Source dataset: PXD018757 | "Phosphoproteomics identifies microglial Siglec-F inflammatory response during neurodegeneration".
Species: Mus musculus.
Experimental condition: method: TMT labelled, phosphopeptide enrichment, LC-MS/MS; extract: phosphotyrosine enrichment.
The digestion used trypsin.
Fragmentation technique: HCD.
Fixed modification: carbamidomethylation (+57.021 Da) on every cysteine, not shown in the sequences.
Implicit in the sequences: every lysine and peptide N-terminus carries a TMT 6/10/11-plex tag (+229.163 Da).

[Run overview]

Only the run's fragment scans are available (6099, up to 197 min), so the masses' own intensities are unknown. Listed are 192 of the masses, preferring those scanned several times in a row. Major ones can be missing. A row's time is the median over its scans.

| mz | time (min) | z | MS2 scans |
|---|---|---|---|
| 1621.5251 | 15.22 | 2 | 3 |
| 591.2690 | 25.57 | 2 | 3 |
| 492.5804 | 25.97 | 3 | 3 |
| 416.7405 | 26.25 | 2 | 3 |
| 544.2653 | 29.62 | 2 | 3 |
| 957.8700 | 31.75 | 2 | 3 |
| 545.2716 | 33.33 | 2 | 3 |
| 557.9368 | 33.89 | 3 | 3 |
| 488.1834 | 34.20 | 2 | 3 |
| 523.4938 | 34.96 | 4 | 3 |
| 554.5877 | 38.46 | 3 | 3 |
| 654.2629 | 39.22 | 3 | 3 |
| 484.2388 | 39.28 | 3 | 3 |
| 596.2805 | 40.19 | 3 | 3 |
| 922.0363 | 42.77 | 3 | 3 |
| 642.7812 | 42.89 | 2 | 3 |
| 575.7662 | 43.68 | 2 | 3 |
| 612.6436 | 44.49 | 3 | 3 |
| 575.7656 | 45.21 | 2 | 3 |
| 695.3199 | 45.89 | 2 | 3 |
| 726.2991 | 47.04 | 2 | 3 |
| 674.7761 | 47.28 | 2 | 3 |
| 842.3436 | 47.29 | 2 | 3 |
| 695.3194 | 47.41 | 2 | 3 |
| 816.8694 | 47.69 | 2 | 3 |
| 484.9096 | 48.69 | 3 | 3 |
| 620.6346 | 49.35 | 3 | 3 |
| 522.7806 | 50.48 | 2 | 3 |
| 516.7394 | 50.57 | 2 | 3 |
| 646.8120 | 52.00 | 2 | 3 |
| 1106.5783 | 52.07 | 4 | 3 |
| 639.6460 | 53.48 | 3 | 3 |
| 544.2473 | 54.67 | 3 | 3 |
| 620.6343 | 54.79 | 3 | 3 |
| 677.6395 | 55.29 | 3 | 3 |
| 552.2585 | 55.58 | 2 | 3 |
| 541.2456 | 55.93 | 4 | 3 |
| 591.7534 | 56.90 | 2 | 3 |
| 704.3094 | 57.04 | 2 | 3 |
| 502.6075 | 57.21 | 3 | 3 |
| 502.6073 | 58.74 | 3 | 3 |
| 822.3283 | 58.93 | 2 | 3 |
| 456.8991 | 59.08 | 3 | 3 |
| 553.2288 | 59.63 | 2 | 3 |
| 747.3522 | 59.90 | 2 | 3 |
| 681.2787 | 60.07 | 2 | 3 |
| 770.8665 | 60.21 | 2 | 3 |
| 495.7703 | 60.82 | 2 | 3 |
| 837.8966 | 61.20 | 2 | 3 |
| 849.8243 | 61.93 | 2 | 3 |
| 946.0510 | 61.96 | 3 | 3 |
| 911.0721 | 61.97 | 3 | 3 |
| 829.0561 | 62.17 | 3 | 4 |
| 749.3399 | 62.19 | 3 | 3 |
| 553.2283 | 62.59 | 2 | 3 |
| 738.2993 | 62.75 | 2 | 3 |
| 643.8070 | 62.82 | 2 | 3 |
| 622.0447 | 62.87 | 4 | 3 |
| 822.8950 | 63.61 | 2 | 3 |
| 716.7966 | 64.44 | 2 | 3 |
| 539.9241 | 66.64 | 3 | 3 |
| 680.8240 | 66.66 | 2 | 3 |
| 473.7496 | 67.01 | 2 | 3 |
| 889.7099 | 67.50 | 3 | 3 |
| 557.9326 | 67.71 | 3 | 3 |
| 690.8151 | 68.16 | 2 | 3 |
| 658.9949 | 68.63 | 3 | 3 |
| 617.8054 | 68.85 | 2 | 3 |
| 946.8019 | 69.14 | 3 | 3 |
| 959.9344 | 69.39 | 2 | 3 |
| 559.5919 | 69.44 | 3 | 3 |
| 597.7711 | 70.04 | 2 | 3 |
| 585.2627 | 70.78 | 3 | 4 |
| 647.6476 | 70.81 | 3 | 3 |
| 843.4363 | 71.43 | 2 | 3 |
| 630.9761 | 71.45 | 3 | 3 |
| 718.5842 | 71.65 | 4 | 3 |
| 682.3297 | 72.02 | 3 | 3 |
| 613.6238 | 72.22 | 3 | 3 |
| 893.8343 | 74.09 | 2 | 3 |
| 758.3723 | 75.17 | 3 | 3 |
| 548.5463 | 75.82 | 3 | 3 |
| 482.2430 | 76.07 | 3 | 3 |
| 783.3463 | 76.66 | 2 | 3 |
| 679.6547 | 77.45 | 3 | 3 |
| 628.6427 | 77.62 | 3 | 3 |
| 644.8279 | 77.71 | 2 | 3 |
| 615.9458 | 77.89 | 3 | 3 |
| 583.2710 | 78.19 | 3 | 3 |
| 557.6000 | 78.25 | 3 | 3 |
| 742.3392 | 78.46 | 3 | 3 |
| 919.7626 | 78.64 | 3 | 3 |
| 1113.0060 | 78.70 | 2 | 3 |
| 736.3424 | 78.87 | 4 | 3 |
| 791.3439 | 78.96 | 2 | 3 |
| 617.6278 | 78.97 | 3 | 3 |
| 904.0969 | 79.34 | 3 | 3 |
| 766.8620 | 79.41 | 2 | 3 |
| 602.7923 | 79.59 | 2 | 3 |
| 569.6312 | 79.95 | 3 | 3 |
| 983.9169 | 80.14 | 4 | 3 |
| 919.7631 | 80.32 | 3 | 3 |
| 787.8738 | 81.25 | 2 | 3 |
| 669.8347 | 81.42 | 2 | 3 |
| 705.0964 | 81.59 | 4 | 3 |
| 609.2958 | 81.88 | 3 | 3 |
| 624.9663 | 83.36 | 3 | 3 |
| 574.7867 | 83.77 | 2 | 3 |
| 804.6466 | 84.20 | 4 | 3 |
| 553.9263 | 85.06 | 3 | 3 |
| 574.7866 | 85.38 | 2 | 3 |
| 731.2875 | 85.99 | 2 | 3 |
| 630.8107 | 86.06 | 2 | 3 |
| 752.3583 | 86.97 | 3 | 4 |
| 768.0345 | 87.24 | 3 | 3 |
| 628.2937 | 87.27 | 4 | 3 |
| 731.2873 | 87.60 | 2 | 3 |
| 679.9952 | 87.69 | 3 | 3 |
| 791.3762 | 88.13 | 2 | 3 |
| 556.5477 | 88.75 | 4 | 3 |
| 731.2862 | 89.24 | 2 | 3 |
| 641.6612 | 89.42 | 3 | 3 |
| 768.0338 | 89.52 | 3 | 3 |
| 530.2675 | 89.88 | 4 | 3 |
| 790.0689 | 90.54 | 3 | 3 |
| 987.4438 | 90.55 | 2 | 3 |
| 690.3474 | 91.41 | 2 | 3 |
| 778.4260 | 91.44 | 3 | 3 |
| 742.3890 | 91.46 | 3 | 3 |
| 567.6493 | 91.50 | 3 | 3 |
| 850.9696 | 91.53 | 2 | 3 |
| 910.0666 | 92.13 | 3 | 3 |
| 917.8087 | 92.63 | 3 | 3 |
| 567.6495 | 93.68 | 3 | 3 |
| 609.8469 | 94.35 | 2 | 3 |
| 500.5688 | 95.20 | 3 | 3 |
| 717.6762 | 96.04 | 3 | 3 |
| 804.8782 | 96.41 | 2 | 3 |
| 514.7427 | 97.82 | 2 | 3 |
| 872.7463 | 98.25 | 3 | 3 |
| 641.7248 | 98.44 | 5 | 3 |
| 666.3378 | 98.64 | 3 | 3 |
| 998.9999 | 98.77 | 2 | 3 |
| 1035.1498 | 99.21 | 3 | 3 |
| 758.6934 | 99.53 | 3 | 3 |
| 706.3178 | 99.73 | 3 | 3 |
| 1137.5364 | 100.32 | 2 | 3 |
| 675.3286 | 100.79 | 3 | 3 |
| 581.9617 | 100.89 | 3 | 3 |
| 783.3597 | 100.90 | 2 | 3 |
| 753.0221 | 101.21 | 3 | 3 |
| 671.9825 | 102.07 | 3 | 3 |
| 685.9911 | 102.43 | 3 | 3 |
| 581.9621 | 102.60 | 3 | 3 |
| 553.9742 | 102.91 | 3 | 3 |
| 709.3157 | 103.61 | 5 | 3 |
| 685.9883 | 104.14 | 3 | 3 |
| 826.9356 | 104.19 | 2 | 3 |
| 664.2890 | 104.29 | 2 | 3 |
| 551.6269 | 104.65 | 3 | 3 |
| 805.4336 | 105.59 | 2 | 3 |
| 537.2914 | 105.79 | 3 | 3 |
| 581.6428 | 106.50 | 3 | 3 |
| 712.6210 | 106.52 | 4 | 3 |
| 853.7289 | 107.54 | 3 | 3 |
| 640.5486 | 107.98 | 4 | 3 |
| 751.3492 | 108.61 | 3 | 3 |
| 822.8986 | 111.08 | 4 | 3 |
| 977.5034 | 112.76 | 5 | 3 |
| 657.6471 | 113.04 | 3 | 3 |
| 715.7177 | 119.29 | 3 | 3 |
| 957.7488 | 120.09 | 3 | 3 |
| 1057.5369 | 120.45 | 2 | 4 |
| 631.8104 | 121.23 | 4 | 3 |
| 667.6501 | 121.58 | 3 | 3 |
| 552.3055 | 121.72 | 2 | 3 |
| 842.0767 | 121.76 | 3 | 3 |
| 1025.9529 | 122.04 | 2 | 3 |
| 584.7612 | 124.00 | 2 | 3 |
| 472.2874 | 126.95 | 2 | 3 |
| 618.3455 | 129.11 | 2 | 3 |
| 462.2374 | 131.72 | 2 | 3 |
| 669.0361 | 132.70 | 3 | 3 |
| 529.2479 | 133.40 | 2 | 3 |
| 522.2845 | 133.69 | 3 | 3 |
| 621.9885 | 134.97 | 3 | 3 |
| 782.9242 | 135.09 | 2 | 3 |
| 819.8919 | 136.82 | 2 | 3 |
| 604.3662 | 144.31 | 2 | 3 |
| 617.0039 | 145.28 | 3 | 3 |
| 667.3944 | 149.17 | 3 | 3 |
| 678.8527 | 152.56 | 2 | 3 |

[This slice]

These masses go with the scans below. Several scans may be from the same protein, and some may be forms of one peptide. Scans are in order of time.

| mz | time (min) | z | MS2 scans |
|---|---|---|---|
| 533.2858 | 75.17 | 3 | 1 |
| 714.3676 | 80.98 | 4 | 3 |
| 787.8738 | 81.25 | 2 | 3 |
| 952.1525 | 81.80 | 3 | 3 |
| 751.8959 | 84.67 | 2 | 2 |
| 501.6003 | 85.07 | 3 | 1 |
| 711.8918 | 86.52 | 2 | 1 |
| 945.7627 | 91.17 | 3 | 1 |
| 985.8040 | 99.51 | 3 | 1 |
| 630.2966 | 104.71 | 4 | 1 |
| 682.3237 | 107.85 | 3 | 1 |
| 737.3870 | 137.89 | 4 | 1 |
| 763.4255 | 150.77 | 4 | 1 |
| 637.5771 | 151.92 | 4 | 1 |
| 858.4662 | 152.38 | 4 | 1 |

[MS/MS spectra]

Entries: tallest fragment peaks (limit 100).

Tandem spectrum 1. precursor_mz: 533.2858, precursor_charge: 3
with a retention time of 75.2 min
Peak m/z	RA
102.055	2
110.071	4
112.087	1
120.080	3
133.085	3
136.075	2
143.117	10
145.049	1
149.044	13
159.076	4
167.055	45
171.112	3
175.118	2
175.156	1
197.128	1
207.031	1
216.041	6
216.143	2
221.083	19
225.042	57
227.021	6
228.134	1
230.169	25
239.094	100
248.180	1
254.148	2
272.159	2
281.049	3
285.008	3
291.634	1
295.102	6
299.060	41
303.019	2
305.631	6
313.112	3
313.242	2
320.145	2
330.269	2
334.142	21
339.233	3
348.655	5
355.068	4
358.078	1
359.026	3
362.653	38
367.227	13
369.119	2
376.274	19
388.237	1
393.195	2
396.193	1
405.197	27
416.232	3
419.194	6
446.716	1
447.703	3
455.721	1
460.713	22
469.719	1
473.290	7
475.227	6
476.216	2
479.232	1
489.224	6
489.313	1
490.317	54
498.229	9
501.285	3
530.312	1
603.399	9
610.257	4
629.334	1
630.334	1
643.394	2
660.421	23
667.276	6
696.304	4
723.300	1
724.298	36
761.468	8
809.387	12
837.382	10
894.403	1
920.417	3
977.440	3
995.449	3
Explained peaks: [(376.274, "y1"), (490.317, "y2"), (603.399, "y3"), (660.421, "y4"), (761.468, "y5"), (367.227, "b1"), (610.257, "b2"), (305.631, "b2^2"), (667.276, "b3"), (334.142, "b3^2"), (724.298, "b4"), (362.653, "b4^2"), (837.382, "b5"), (419.194, "b5^2"), (469.719, "b6^2"), (995.449, "b7"), (498.229, "b7^2"), (473.290, "y2-NH3"), (643.394, "y4-NH3"), (920.417, "b6-H2O"), (460.713, "b6-H2O^2"), (977.440, "b7-H2O"), (489.224, "b7-H2O^2"), (339.233, "a1"), (696.304, "a4"), (809.387, "a5"), (143.117, "internal GL-CO"), (159.076, "internal TG"), (171.112, "internal GL"), (228.134, "internal LN"), (254.148, "internal GLT-H2O"), (272.159, "internal GLT"), (358.078, "internal Y[+79.9663]GG"), (110.071, "immonium H"), (136.075, "immonium Y"), (216.041, "immonium Y(ph)"), (230.169, "intact tag")]
Sequence: HY[+79.9663]GGLTGLNK, confident

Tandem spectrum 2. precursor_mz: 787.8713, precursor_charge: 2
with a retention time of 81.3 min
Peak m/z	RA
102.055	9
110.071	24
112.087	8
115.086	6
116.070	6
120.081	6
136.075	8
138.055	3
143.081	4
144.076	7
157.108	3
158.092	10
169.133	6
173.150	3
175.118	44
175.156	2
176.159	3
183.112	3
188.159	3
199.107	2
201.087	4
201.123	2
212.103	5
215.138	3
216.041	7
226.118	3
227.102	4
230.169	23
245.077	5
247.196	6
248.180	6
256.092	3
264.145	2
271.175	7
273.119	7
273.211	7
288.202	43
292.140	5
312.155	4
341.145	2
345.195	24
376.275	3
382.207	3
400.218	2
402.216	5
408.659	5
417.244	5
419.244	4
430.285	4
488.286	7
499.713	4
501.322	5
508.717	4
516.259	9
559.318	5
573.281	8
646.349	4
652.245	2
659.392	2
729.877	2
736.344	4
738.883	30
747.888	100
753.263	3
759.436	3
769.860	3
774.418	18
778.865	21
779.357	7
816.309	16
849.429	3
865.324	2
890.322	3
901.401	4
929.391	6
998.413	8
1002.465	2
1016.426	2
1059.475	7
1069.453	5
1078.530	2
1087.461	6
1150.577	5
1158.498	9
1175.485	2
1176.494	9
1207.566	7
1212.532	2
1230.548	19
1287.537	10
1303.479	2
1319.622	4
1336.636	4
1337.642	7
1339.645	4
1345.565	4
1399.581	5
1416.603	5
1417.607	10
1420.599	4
Explained peaks: [(175.118, "y1"), (288.202, "y2"), (417.244, "y3"), (488.286, "y4"), (559.318, "y5"), (646.349, "y6"), (759.436, "y7"), (1002.465, "y8"), (1059.475, "y9"), (1230.548, "y11"), (345.195, "b1"), (402.216, "b2"), (516.259, "b3"), (573.281, "b4"), (816.309, "b5"), (929.391, "b6"), (1016.426, "b7"), (1087.461, "b8"), (1158.498, "b9"), (1287.537, "b10"), (157.108, "y1-H2O"), (158.092, "y1-NH3"), (271.175, "y2-NH3"), (400.218, "y3-NH3"), (1212.532, "y11-H2O"), (998.413, "b7-H2O"), (1069.453, "b8-H2O"), (901.401, "a6"), (738.883, "p-H3PO4^2"), (778.865, "p-H2O^2"), (779.357, "p-NH3^2"), (115.086, "internal AA-CO"), (143.081, "internal AA"), (183.112, "internal IS-H2O"), (201.087, "internal AE"), (201.123, "internal IS"), (102.055, "immonium E"), (112.087, "immonium R-NH3"), (136.075, "immonium Y"), (216.041, "immonium Y(ph)"), (230.169, "intact tag")]
Sequence: DGNGY[+79.9663]ISAAELR, confident

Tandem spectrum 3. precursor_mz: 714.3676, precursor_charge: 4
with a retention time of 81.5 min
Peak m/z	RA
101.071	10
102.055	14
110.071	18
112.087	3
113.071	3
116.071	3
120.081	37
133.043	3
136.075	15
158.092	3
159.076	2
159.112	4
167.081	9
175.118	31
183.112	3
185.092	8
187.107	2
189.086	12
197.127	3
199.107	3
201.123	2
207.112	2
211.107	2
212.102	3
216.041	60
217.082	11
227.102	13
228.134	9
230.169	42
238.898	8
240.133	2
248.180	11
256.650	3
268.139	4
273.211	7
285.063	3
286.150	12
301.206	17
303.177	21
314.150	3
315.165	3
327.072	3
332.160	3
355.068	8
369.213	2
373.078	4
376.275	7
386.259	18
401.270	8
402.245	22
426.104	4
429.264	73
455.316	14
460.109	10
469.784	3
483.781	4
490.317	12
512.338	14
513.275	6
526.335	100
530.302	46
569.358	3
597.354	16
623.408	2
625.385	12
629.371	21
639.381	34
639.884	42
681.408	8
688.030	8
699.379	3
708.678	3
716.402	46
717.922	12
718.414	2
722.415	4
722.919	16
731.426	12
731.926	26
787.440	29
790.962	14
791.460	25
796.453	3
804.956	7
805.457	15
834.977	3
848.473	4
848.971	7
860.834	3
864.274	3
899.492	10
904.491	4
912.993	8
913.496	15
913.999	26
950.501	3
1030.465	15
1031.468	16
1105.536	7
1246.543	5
Explained peaks: [(175.118, "y1"), (303.177, "y2"), (402.245, "y3"), (530.302, "y4"), (629.371, "y5"), (716.402, "y6"), (787.440, "y7"), (1030.465, "y8"), (1246.543, "y10"), (301.206, "b1"), (429.264, "b2"), (597.354, "b4"), (526.335, "b6^2"), (639.381, "b8^2"), (731.426, "b10^2"), (804.956, "b11^2"), (848.473, "b12^2"), (912.993, "b13^2"), (158.092, "y1-NH3"), (286.150, "y2-NH3"), (513.275, "y4-NH3"), (699.379, "y6-NH3"), (722.415, "b10-H2O^2"), (796.453, "b11-NH3^2"), (273.211, "a1"), (401.270, "a2"), (569.358, "a4"), (159.076, "internal AS"), (159.112, "internal SV-CO"), (167.081, "internal PS-H2O"), (185.092, "internal PS"), (187.107, "internal SV"), (189.086, "internal SE-CO"), (199.107, "internal PE-CO"), (217.082, "internal SE"), (227.102, "internal PE"), (228.134, "internal VQ"), (314.150, "internal PSF-H2O"), (315.165, "internal SVQ"), (332.160, "internal PSF"), (355.068, "internal EY[+79.9663]-H2O"), (373.078, "internal EY[+79.9663]"), (455.316, "internal PK"), (460.109, "internal SEY[+79.9663]"), (623.408, "internal PAPK"), (681.408, "internal PKPE"), (101.071, "immonium Q"), (102.055, "immonium E"), (112.087, "immonium R-NH3"), (120.081, "immonium F"), (136.075, "immonium Y"), (216.041, "immonium Y(ph)"), (230.169, "intact tag"), (639.884, "b8^2 13C"), (848.971, "b12^2 13C"), (913.496, "b13^2 13C"), (913.999, "b13^2 13C2"), (1031.468, "y8 13C")]
Sequence: AQPAPKPEPSFSEY[+79.9663]ASVQVQR, confident

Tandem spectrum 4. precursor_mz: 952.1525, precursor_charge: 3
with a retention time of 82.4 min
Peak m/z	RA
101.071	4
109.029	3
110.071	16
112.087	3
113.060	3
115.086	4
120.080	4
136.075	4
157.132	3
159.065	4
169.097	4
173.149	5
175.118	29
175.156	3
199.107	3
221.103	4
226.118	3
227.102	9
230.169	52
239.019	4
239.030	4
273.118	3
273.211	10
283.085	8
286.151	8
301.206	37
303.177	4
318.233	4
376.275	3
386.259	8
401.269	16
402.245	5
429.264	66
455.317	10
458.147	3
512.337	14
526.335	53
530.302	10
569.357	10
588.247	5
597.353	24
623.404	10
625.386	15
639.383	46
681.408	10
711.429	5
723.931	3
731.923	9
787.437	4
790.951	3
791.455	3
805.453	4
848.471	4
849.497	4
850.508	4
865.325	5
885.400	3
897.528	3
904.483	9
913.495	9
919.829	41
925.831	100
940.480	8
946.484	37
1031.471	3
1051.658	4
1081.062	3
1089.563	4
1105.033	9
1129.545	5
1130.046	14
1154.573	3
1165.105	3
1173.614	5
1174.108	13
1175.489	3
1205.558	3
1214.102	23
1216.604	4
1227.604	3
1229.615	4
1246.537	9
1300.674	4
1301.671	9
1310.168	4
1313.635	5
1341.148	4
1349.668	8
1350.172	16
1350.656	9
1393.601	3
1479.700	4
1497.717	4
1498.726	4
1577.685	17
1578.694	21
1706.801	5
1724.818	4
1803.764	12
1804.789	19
Same neutral mass as scan 3, in a different charge state. Recurring here: scan 3's b8^2, b12^2, y1, y2, y3, y4, y7 and y10.
Explained peaks: [(175.118, "y1"), (303.177, "y2"), (402.245, "y3"), (530.302, "y4"), (787.437, "y7"), (1246.537, "y10"), (1393.601, "y11"), (1577.685, "y13"), (1129.545, "y17^2"), (301.206, "b1"), (429.264, "b2"), (597.353, "b4"), (1051.658, "b6"), (526.335, "b6^2"), (639.383, "b8^2"), (848.471, "b12^2"), (286.151, "y2-NH3"), (904.483, "b13-NH3^2"), (1105.033, "b16-NH3^2"), (1154.573, "b17-NH3^2"), (273.211, "a1"), (401.269, "a2"), (569.357, "a4"), (946.484, "p-NH3^3"), (169.097, "internal PA"), (199.107, "internal PE-CO"), (226.118, "internal QP"), (227.102, "internal PE"), (455.317, "internal PK"), (623.404, "internal PAPK"), (681.408, "internal PKPE"), (849.497, "internal PAPKPE"), (101.071, "immonium Q"), (112.087, "immonium R-NH3"), (120.080, "immonium F"), (136.075, "immonium Y"), (230.169, "intact tag"), (850.508, "internal PAPKPE 13C"), (1578.694, "y13 13C")]
Sequence: AQPAPKPEPSFSEY[+79.9663]ASVQVQR, confident

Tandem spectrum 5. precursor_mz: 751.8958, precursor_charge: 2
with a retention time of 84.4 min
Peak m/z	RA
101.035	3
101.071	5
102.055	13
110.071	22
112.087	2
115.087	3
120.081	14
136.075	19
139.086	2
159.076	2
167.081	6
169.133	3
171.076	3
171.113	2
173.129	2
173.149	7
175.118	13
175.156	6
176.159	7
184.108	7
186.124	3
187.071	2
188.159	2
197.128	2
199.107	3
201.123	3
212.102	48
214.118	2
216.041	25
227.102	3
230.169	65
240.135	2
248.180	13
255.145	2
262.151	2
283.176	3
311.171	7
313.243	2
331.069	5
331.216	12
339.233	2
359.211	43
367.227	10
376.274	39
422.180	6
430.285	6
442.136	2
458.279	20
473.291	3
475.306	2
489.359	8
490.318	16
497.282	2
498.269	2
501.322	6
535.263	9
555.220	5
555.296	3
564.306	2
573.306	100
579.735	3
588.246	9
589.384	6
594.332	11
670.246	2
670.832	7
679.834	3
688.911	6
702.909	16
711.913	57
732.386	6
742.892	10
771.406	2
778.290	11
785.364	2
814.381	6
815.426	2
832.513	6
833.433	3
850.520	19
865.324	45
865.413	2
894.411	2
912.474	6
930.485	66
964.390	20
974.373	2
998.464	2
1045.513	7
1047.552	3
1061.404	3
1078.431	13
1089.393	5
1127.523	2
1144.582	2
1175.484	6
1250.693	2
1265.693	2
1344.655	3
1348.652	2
Explained peaks: [(376.274, "y1"), (489.359, "y2"), (732.386, "y3"), (833.433, "y4"), (930.485, "y5"), (1045.513, "y6"), (1144.582, "y7"), (359.211, "b1"), (458.279, "b2"), (573.306, "b3"), (771.406, "b5"), (1127.523, "b7"), (815.426, "y4-H2O"), (912.474, "y5-H2O"), (555.296, "b3-H2O"), (331.216, "a1"), (430.285, "a2"), (702.909, "p-H3PO4^2"), (742.892, "p-H2O^2"), (442.136, "internal PTY[+79.9663]"), (555.220, "internal PTY[+79.9663]I"), (102.055, "immonium E"), (136.075, "immonium Y"), (216.041, "immonium Y(ph)"), (230.169, "intact tag")]
Sequence: EVDPTY[+79.9663]IK, confident

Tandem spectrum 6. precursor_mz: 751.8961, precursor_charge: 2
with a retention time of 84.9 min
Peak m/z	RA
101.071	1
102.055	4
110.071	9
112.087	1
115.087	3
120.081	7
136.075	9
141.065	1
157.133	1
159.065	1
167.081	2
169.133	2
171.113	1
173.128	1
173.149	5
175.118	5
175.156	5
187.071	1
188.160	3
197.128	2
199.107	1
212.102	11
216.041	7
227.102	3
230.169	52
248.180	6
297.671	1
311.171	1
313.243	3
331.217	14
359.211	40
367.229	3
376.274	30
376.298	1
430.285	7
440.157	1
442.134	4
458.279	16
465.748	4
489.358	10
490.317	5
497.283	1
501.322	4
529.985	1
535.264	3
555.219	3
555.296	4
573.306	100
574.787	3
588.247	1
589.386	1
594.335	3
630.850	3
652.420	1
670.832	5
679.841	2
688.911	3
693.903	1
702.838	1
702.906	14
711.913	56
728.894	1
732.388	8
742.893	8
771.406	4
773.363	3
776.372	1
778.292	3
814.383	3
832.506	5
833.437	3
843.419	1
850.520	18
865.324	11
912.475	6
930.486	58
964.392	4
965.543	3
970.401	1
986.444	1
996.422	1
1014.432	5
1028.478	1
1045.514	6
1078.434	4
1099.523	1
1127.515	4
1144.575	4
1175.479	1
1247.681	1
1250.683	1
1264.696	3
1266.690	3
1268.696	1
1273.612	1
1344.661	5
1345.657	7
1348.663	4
Same precursor as scan 5. The peaks in common include scan 5's b7, y1, y2, y3, y4, y5, y6 and y7.
Explained peaks: [(376.274, "y1"), (489.358, "y2"), (732.388, "y3"), (833.437, "y4"), (930.486, "y5"), (465.748, "y5^2"), (1045.514, "y6"), (1144.575, "y7"), (359.211, "b1"), (458.279, "b2"), (573.306, "b3"), (771.406, "b5"), (1014.432, "b6"), (1127.515, "b7"), (912.475, "y5-H2O"), (1028.478, "y6-NH3"), (555.296, "b3-H2O"), (996.422, "b6-H2O"), (331.217, "a1"), (430.285, "a2"), (986.444, "a6"), (1099.523, "a7"), (702.906, "p-H3PO4^2"), (742.893, "p-H2O^2"), (171.113, "internal PT-CO"), (199.107, "internal PT"), (442.134, "internal PTY[+79.9663]"), (555.219, "internal PTY[+79.9663]I"), (102.055, "immonium E"), (136.075, "immonium Y"), (216.041, "immonium Y(ph)"), (230.169, "intact tag")]
Sequence: EVDPTY[+79.9663]IK, confident

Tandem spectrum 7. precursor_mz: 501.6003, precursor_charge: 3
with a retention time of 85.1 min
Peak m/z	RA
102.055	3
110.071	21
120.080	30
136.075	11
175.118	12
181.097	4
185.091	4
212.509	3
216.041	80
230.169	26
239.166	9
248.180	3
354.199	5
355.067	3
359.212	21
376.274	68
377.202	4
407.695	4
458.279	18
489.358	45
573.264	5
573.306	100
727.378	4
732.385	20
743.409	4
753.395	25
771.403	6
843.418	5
The same neutral mass as scan 6, at another charge and at about the same time. Shared peaks include scan 6's b1, b2, b3, b5, y1, y2 and y3.
Explained peaks: [(376.274, "y1"), (489.358, "y2"), (732.385, "y3"), (359.212, "b1"), (458.279, "b2"), (573.306, "b3"), (771.403, "b5"), (753.395, "b5-H2O"), (743.409, "a5"), (102.055, "immonium E"), (136.075, "immonium Y"), (216.041, "immonium Y(ph)"), (230.169, "intact tag")]
Sequence: EVDPTY[+79.9663]IK, confident

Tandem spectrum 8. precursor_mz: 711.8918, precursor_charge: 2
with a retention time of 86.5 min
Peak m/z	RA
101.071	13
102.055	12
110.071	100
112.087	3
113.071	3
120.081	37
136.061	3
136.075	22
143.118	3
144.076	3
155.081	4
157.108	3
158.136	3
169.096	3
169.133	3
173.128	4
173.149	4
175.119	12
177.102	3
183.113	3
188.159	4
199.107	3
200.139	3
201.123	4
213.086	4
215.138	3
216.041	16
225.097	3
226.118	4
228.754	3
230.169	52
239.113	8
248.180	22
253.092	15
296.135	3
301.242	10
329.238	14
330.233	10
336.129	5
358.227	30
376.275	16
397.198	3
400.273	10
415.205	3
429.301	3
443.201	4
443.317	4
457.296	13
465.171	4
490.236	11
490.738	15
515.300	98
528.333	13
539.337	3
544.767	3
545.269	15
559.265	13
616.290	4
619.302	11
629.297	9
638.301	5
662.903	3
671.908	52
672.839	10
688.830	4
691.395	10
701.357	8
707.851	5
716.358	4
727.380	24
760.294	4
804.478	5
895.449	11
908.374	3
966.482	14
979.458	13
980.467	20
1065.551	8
Explained peaks: [(376.275, "y1"), (619.302, "y2"), (895.449, "y4"), (966.482, "y5"), (1065.551, "y6"), (358.227, "b1"), (457.296, "b2"), (528.333, "b3"), (691.395, "b4"), (804.478, "b5"), (330.233, "a1"), (429.301, "a2"), (662.903, "p-H3PO4^2"), (101.071, "immonium Q"), (136.075, "immonium Y"), (216.041, "immonium Y(ph)"), (230.169, "intact tag")]
Sequence: QVAYIY[+79.9663]K, confident

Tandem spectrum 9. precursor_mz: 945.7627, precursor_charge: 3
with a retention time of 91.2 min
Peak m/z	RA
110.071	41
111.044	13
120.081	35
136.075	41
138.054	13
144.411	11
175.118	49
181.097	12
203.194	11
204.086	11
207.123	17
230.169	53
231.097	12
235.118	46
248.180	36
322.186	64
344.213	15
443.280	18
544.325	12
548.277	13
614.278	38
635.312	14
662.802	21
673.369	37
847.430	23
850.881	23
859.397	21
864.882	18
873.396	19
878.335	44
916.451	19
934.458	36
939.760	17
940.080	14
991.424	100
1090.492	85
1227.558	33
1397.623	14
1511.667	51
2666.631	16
Explained peaks: [(175.118, "y1"), (322.186, "y2"), (548.277, "y4"), (635.312, "y5"), (878.335, "y6"), (991.424, "y7"), (1090.492, "y8"), (1227.558, "y9"), (614.278, "y9^2"), (662.802, "y10^2"), (344.213, "b1"), (443.280, "b2"), (544.325, "b3"), (673.369, "b4"), (847.430, "b6"), (934.458, "b7"), (1397.623, "b12"), (1511.667, "b13"), (873.396, "b15^2"), (916.451, "b7-H2O"), (864.882, "b15-NH3^2"), (939.760, "p-H2O^3"), (940.080, "p-NH3^3"), (207.123, "internal PH-CO"), (231.097, "internal TE"), (235.118, "internal PH"), (110.071, "immonium H"), (120.081, "immonium F"), (136.075, "immonium Y"), (230.169, "intact tag")]
Sequence: NVTESSSFSGGDNPHVLY[+79.9663]SPEFR, confident

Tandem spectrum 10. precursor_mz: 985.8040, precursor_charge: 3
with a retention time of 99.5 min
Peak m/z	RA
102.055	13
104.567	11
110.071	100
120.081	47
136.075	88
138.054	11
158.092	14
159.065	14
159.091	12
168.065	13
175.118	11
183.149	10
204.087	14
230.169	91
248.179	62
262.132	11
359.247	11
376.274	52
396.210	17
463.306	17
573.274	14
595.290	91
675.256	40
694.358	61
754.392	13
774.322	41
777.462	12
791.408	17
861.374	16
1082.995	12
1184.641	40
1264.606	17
Explained peaks: [(376.274, "y1"), (463.306, "y2"), (777.462, "y5"), (1264.606, "y8"), (1082.995, "y16^2"), (595.290, "b3"), (694.358, "b4"), (791.408, "b5"), (359.247, "y1-NH3"), (102.055, "immonium E"), (110.071, "immonium H"), (120.081, "immonium F"), (136.075, "immonium Y"), (230.169, "intact tag")]
Sequence: SYDVPPPPMEPDHPFY[+79.9663]SNISK, fairly confident

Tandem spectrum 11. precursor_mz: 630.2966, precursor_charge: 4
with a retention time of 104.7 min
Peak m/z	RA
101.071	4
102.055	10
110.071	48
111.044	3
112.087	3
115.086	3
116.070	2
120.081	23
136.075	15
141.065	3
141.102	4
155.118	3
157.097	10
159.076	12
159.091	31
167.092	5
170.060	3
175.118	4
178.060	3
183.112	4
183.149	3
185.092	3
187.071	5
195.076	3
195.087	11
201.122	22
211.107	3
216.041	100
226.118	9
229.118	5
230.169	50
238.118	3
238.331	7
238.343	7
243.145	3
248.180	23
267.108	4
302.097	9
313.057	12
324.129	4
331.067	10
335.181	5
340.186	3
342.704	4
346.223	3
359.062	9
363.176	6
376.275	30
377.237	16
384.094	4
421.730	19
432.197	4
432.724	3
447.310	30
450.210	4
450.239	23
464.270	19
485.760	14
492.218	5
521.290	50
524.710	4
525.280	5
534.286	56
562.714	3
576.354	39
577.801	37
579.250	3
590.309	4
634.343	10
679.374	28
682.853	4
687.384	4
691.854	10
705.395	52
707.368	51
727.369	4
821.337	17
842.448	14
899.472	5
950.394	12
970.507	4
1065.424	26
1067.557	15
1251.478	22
Explained peaks: [(376.275, "y1"), (447.310, "y2"), (576.354, "y3"), (705.395, "y4"), (842.448, "y5"), (421.730, "y5^2"), (899.472, "y6"), (450.239, "y6^2"), (970.507, "y7"), (485.760, "y7^2"), (1067.557, "y8"), (534.286, "y8^2"), (577.801, "y9^2"), (634.343, "y10^2"), (691.854, "y11^2"), (727.369, "y12^2"), (377.237, "b1"), (464.270, "b2"), (521.290, "b3"), (707.368, "b4"), (950.394, "b5"), (1065.424, "b6"), (1251.478, "b8"), (687.384, "y4-H2O"), (525.280, "y8-H2O^2"), (682.853, "y11-H2O^2"), (679.374, "a4"), (157.097, "internal SP-CO"), (159.076, "internal DA-CO"), (167.092, "internal GH-CO"), (183.112, "internal LS-H2O"), (185.092, "internal SP"), (187.071, "internal DA"), (195.087, "internal GH"), (201.122, "internal LS"), (226.118, "internal PAG"), (229.118, "internal DL"), (267.108, "internal HE"), (302.097, "internal DAD"), (324.129, "internal GHE"), (331.067, "internal Y[+79.9663]D-CO"), (359.062, "internal Y[+79.9663]D"), (363.176, "internal PAGH"), (492.218, "internal PAGHE"), (102.055, "immonium E"), (110.071, "immonium H"), (120.081, "immonium F"), (136.075, "immonium Y"), (159.091, "immonium W"), (216.041, "immonium Y(ph)"), (230.169, "intact tag")]
Sequence: FSGWY[+79.9663]DADLSPAGHEEAK, confident

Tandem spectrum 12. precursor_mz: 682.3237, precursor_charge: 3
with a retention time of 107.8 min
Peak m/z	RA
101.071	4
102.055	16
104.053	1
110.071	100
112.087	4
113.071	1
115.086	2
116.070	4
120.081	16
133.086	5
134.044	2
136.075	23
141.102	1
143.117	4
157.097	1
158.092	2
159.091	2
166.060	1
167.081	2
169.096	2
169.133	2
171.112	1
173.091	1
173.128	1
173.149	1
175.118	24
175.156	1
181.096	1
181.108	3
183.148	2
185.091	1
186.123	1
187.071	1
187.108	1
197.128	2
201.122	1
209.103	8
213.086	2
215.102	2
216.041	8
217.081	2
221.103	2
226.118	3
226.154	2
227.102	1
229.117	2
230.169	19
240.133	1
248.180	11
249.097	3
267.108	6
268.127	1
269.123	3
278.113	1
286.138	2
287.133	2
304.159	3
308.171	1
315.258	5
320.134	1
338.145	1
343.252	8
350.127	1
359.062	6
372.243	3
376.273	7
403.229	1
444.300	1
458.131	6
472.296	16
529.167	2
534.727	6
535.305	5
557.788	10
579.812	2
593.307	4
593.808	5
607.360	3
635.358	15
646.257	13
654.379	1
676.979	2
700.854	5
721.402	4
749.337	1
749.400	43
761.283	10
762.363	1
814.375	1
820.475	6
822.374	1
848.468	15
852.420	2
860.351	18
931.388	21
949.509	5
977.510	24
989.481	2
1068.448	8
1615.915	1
Explained peaks: [(175.118, "y1"), (304.159, "y2"), (403.229, "y3"), (646.257, "y4"), (761.283, "y5"), (860.351, "y6"), (931.388, "y7"), (1068.448, "y8"), (534.727, "y8^2"), (343.252, "b1"), (472.296, "b2"), (635.358, "b3"), (749.400, "b4"), (848.468, "b5"), (977.510, "b6"), (557.788, "b7^2"), (593.307, "b8^2"), (158.092, "y1-NH3"), (287.133, "y2-NH3"), (315.258, "a1"), (444.300, "a2"), (607.360, "a3"), (721.402, "a4"), (820.475, "a5"), (143.117, "internal AV-CO"), (171.112, "internal AV"), (181.108, "internal HA-CO"), (187.108, "internal VD-CO"), (201.122, "internal VE-CO"), (209.103, "internal HA"), (215.102, "internal VD"), (229.117, "internal VE"), (249.097, "internal EH-H2O"), (267.108, "internal EH"), (278.113, "internal YN"), (286.138, "internal AVD"), (308.171, "internal HAV"), (320.134, "internal EHA-H2O"), (338.145, "internal EHA"), (359.062, "internal DY[+79.9663]"), (458.131, "internal VDY[+79.9663]"), (529.167, "internal AVDY[+79.9663]"), (102.055, "immonium E"), (110.071, "immonium H"), (112.087, "immonium R-NH3"), (136.075, "immonium Y"), (216.041, "immonium Y(ph)"), (230.169, "intact tag"), (593.808, "b8^2 13C")]
Sequence: IEYNVEHAVDY[+79.9663]VER, confident

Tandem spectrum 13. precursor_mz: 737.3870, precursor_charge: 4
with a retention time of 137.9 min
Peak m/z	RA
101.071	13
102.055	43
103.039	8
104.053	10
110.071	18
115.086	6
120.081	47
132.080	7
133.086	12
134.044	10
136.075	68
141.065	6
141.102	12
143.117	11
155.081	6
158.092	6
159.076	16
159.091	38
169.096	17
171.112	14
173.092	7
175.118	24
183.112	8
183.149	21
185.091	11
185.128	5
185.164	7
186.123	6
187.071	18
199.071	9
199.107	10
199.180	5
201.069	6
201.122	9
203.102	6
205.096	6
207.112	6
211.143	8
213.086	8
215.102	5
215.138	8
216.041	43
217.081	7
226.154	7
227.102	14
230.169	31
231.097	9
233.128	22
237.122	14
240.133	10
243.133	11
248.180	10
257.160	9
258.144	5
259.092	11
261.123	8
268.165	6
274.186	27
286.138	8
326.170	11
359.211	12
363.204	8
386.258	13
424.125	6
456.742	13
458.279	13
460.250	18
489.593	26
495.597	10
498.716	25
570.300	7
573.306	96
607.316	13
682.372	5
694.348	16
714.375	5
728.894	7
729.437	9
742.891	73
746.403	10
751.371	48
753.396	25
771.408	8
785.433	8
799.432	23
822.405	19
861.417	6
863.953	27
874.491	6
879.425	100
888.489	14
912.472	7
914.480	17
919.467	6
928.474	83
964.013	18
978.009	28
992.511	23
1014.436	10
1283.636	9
Against scan 7, this peptide measures about 1443.74 Da heavier. Recurring here: scan 7's b1, b2, b3 and b5.
Explained peaks: [(175.118, "y1"), (274.186, "y2"), (460.250, "y4"), (607.316, "y5"), (694.348, "y6"), (751.371, "y7"), (822.405, "y8"), (879.425, "y9"), (992.511, "y10"), (359.211, "b1"), (458.279, "b2"), (573.306, "b3"), (771.408, "b5"), (1014.436, "b6"), (742.891, "b8^2"), (799.432, "b9^2"), (863.953, "b10^2"), (928.474, "b11^2"), (978.009, "b12^2"), (158.092, "y1-NH3"), (257.160, "y2-NH3"), (861.417, "y9-H2O"), (753.396, "b5-H2O"), (919.467, "b11-H2O^2"), (143.117, "internal IG-CO"), (159.076, "internal GE-CO"), (171.112, "internal IG"), (185.091, "internal DP-CO"), (187.071, "internal GE"), (199.107, "internal PT"), (205.096, "internal FG"), (213.086, "internal DP"), (215.102, "internal VD"), (215.138, "internal IE-CO"), (231.097, "internal EE-CO"), (243.133, "internal IE"), (259.092, "internal EE"), (286.138, "internal GEV"), (714.375, "internal Y[+79.9663]IK"), (729.437, "internal KIEE"), (912.472, "internal PTY[+79.9663]IK"), (102.055, "immonium E"), (120.081, "immonium F"), (136.075, "immonium Y"), (216.041, "immonium Y(ph)"), (230.169, "intact tag")]
Sequence: EVDPTY[+79.9663]IKIEEVIGAGSFGEVR, confident

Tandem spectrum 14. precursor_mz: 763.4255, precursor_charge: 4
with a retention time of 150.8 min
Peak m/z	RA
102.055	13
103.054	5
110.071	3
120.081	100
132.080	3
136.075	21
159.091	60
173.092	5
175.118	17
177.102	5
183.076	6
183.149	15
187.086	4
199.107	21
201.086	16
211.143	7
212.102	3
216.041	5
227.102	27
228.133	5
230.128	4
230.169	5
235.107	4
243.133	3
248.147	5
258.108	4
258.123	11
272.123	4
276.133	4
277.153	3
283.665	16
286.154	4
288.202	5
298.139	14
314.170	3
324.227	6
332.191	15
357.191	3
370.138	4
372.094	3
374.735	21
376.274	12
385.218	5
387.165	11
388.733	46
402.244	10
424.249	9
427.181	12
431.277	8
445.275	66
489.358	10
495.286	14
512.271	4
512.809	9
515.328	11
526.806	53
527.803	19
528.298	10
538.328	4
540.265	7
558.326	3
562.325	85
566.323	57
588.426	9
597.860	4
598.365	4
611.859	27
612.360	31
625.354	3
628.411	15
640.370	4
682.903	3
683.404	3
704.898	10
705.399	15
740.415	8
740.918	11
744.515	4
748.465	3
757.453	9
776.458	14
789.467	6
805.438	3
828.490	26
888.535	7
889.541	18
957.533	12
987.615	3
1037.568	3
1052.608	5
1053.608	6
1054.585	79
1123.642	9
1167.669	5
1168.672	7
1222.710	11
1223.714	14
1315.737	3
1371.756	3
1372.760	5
Explained peaks: [(175.118, "y1"), (288.202, "y2"), (402.244, "y3"), (515.328, "y4"), (628.411, "y5"), (757.453, "y6"), (828.490, "y7"), (957.533, "y8"), (1054.585, "y9"), (1167.669, "y10"), (1371.756, "y12"), (424.249, "b2"), (495.286, "b3"), (248.147, "b3^2"), (566.323, "b4"), (283.665, "b4^2"), (332.191, "b5^2"), (776.458, "b6"), (388.733, "b6^2"), (889.541, "b7"), (445.275, "b7^2"), (1052.608, "b8"), (526.806, "b8^2"), (1123.642, "b9"), (562.325, "b9^2"), (1222.710, "b10"), (611.859, "b10^2"), (704.898, "b11^2"), (740.415, "b12^2"), (385.218, "y3-NH3"), (1037.568, "y9-NH3"), (538.328, "a4"), (748.465, "a6"), (173.092, "internal AE-CO"), (183.076, "internal AE-H2O"), (183.149, "internal PI-CO"), (199.107, "internal PE-CO"), (201.086, "internal AE"), (211.143, "internal PI"), (227.102, "internal PE"), (228.133, "internal LN"), (230.128, "internal WA-CO"), (235.107, "internal YA"), (243.133, "internal EL"), (258.108, "internal EAG"), (258.123, "internal WA"), (272.123, "internal AEA"), (276.133, "internal AGF"), (277.153, "internal LY"), (286.154, "internal VW"), (298.139, "internal PEA"), (314.170, "internal AEL"), (324.227, "internal PIL"), (357.191, "internal AVW"), (387.165, "internal WAE"), (427.181, "internal PEAE"), (540.265, "internal PEAEL"), (558.326, "internal PILYA"), (102.055, "immonium E"), (110.071, "immonium H"), (120.081, "immonium F"), (136.075, "immonium Y"), (159.091, "immonium W"), (230.169, "intact tag"), (612.360, "b10^2 13C"), (705.399, "b11^2 13C"), (740.918, "b12^2 13C"), (1053.608, "b8 13C"), (1168.672, "y10 13C"), (1223.714, "b10 13C"), (1372.760, "y12 13C")]
Sequence: GHAAPILYAVWAEAGFLPEAELLNLR, fairly confident

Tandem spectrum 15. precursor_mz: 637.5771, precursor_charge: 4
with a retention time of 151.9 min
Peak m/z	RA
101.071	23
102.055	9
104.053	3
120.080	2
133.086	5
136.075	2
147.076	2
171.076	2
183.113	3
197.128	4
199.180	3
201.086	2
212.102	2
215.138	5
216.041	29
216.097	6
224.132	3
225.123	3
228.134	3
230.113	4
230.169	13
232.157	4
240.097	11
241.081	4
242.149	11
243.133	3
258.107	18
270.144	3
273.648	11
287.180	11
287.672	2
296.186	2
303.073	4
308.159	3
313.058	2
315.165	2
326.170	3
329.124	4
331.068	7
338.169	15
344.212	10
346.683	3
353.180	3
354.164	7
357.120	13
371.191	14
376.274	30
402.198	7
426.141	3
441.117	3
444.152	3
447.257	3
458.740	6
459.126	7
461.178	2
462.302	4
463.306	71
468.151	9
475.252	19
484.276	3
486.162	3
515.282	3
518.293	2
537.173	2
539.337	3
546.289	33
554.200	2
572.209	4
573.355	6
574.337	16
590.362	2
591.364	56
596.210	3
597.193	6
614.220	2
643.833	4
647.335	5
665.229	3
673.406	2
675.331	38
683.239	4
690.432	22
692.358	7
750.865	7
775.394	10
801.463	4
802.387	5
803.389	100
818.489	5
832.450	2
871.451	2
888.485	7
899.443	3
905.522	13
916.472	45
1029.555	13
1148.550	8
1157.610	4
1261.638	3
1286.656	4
Explained peaks: [(376.274, "y1"), (463.306, "y2"), (232.157, "y2^2"), (591.364, "y3"), (296.186, "y3^2"), (690.432, "y4"), (818.489, "y5"), (905.522, "y6"), (1148.550, "y7"), (1261.638, "y8"), (344.212, "b1"), (475.252, "b2"), (546.289, "b3"), (675.331, "b4"), (803.389, "b5"), (916.472, "b6"), (1029.555, "b7"), (1157.610, "b8"), (1286.656, "b9"), (573.355, "y3-H2O"), (574.337, "y3-NH3"), (287.180, "y3-H2O^2"), (287.672, "y3-NH3^2"), (673.406, "y4-NH3"), (801.463, "y5-NH3"), (750.865, "y10-H2O^2"), (899.443, "b6-NH3"), (447.257, "a2"), (518.293, "a3"), (647.335, "a4"), (775.394, "a5"), (201.086, "internal AE"), (215.138, "internal EI-CO"), (216.097, "internal SQ"), (225.123, "internal EI-H2O"), (228.134, "internal QV"), (230.113, "internal EQ-CO"), (240.097, "internal EQ-H2O"), (242.149, "internal QI"), (243.133, "internal EI"), (258.107, "internal EQ"), (303.073, "internal Y[+79.9663]S-CO"), (313.058, "internal Y[+79.9663]S-H2O"), (315.165, "internal SQV"), (329.124, "internal IY[+79.9663]-CO"), (331.068, "internal Y[+79.9663]S"), (353.180, "internal EQI-H2O"), (357.120, "internal IY[+79.9663]"), (371.191, "internal EQI"), (426.141, "internal IY[+79.9663]S-H2O"), (441.117, "internal Y[+79.9663]SQ-H2O"), (444.152, "internal IY[+79.9663]S"), (459.126, "internal Y[+79.9663]SQ"), (468.151, "internal EIY[+79.9663]-H2O"), (484.276, "internal EQII"), (486.162, "internal EIY[+79.9663]"), (572.209, "internal IY[+79.9663]SQ"), (614.220, "internal QEIY[+79.9663]"), (101.071, "immonium Q"), (102.055, "immonium E"), (104.053, "immonium M"), (136.075, "immonium Y"), (216.041, "immonium Y(ph)"), (230.169, "intact tag")]
Sequence: NMAEQIIQEIY[+79.9663]SQVQSK, confident

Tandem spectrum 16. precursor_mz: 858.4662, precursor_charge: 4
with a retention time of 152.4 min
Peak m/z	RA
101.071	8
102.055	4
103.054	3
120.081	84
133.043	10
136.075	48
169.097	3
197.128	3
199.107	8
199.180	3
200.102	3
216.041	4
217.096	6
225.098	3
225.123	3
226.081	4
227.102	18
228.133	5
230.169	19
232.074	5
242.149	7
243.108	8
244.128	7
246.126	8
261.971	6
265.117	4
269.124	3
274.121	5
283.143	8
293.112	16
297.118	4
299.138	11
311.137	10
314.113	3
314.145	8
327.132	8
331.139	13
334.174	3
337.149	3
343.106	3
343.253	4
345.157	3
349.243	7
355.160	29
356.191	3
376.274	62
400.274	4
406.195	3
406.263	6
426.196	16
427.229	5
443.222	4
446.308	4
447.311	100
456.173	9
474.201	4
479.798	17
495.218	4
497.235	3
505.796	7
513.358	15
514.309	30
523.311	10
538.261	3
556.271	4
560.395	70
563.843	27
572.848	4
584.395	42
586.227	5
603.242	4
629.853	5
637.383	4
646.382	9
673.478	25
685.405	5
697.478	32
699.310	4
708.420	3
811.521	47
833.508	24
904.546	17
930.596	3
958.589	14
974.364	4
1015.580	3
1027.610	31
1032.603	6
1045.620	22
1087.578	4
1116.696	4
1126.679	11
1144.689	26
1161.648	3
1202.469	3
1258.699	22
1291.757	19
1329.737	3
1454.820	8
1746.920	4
Explained peaks: [(376.274, "y1"), (447.311, "y2"), (560.395, "y3"), (673.478, "y4"), (833.508, "y5"), (904.546, "y6"), (1032.603, "y7"), (1161.648, "y8"), (1258.699, "y9"), (629.853, "y9^2"), (1329.737, "y10"), (343.253, "b1"), (400.274, "b2"), (513.358, "b3"), (584.395, "b4"), (697.478, "b5"), (811.521, "b6"), (958.589, "b7"), (1045.620, "b8"), (1144.689, "b9"), (1291.757, "b10"), (1454.820, "b11"), (1746.920, "b13"), (1015.580, "y7-NH3"), (1027.610, "b8-H2O"), (1126.679, "b9-H2O"), (930.596, "a7"), (1116.696, "a9"), (169.097, "internal AP"), (199.107, "internal PE-CO"), (200.102, "internal QA"), (227.102, "internal PE"), (228.133, "internal LN"), (232.074, "internal AC"), (242.149, "internal IQ"), (243.108, "internal QN"), (246.126, "internal CL-CO"), (265.117, "internal YE-CO"), (274.121, "internal CL"), (283.143, "internal FY-CO"), (293.112, "internal YE"), (299.138, "internal YY-CO"), (311.137, "internal FY"), (314.145, "internal QNA"), (327.132, "internal YY"), (334.174, "internal FSV"), (337.149, "internal PEQ-H2O"), (345.157, "internal ACL"), (355.160, "internal PEQ"), (356.191, "internal IQN"), (406.195, "internal YEI"), (426.196, "internal APEQ"), (427.229, "internal IQNA"), (456.173, "internal YYE"), (474.201, "internal FYY"), (497.235, "internal SVFY"), (586.227, "internal PEQAC"), (603.242, "internal FYYE"), (699.310, "internal PEQACL"), (101.071, "immonium Q"), (102.055, "immonium E"), (120.081, "immonium F"), (133.043, "immonium C(cam)"), (136.075, "immonium Y"), (230.169, "intact tag")]
Sequence: LGLALNFSVFYYEIQNAPEQACLLAK, confident

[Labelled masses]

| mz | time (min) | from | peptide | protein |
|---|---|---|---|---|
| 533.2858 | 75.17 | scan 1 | HY[+79.9663]GGLTGLNK | Pgam1 (or a close relative) |
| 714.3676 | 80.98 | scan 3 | AQPAPKPEPSFSEY[+79.9663]ASVQVQR | Sirpa |
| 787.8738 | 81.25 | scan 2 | DGNGY[+79.9663]ISAAELR | Calm1 |
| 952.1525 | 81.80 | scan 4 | AQPAPKPEPSFSEY[+79.9663]ASVQVQR | Sirpa |
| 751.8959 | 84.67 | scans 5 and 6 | EVDPTY[+79.9663]IK | Ephb6 |
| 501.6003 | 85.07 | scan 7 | EVDPTY[+79.9663]IK | Ephb6 |
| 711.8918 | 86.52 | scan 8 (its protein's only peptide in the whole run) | QVAYIY[+79.9663]K | Cap1 (rests on one peptide) |
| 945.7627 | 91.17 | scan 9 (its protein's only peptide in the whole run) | NVTESSSFSGGDNPHVLY[+79.9663]SPEFR | Mag (rests on one peptide) |
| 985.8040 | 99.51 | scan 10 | SYDVPPPPMEPDHPFY[+79.9663]SNISK | Pgam1 |
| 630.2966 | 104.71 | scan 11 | FSGWY[+79.9663]DADLSPAGHEEAK | Pgam1 |
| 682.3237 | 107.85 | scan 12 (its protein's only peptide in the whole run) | IEYNVEHAVDY[+79.9663]VER | Stx1a (rests on one peptide) |
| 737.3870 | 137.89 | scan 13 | EVDPTY[+79.9663]IKIEEVIGAGSFGEVR | Ephb6 |
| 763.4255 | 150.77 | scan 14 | GHAAPILYAVWAEAGFLPEAELLNLR | Tkt |
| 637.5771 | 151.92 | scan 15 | NMAEQIIQEIY[+79.9663]SQVQSK | Tkt |
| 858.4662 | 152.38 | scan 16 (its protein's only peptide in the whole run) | LGLALNFSVFYYEIQNAPEQACLLAK | Ywhah (rests on one peptide) |

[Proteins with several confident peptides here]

- Scans 1, 10 and 11: 3 peptides of Phosphoglycerate mutase 1 (Pgam1, Q9DBJ1). These scans cover residues 22-39, 91-100 and 118-138 of its 254 residues. 1 of the peptides could also come from a close relative.
- Scans 5, 6, 7 and 13: 2 peptides of Ephrin type-B receptor 6 (Ephb6, O08644). These scans cover residues 657-678 of its 1014 residues.
- Scans 14 and 15: 2 peptides of Transketolase (Tkt, P40142). These scans cover residues 76-101 and 265-281 of its 623 residues.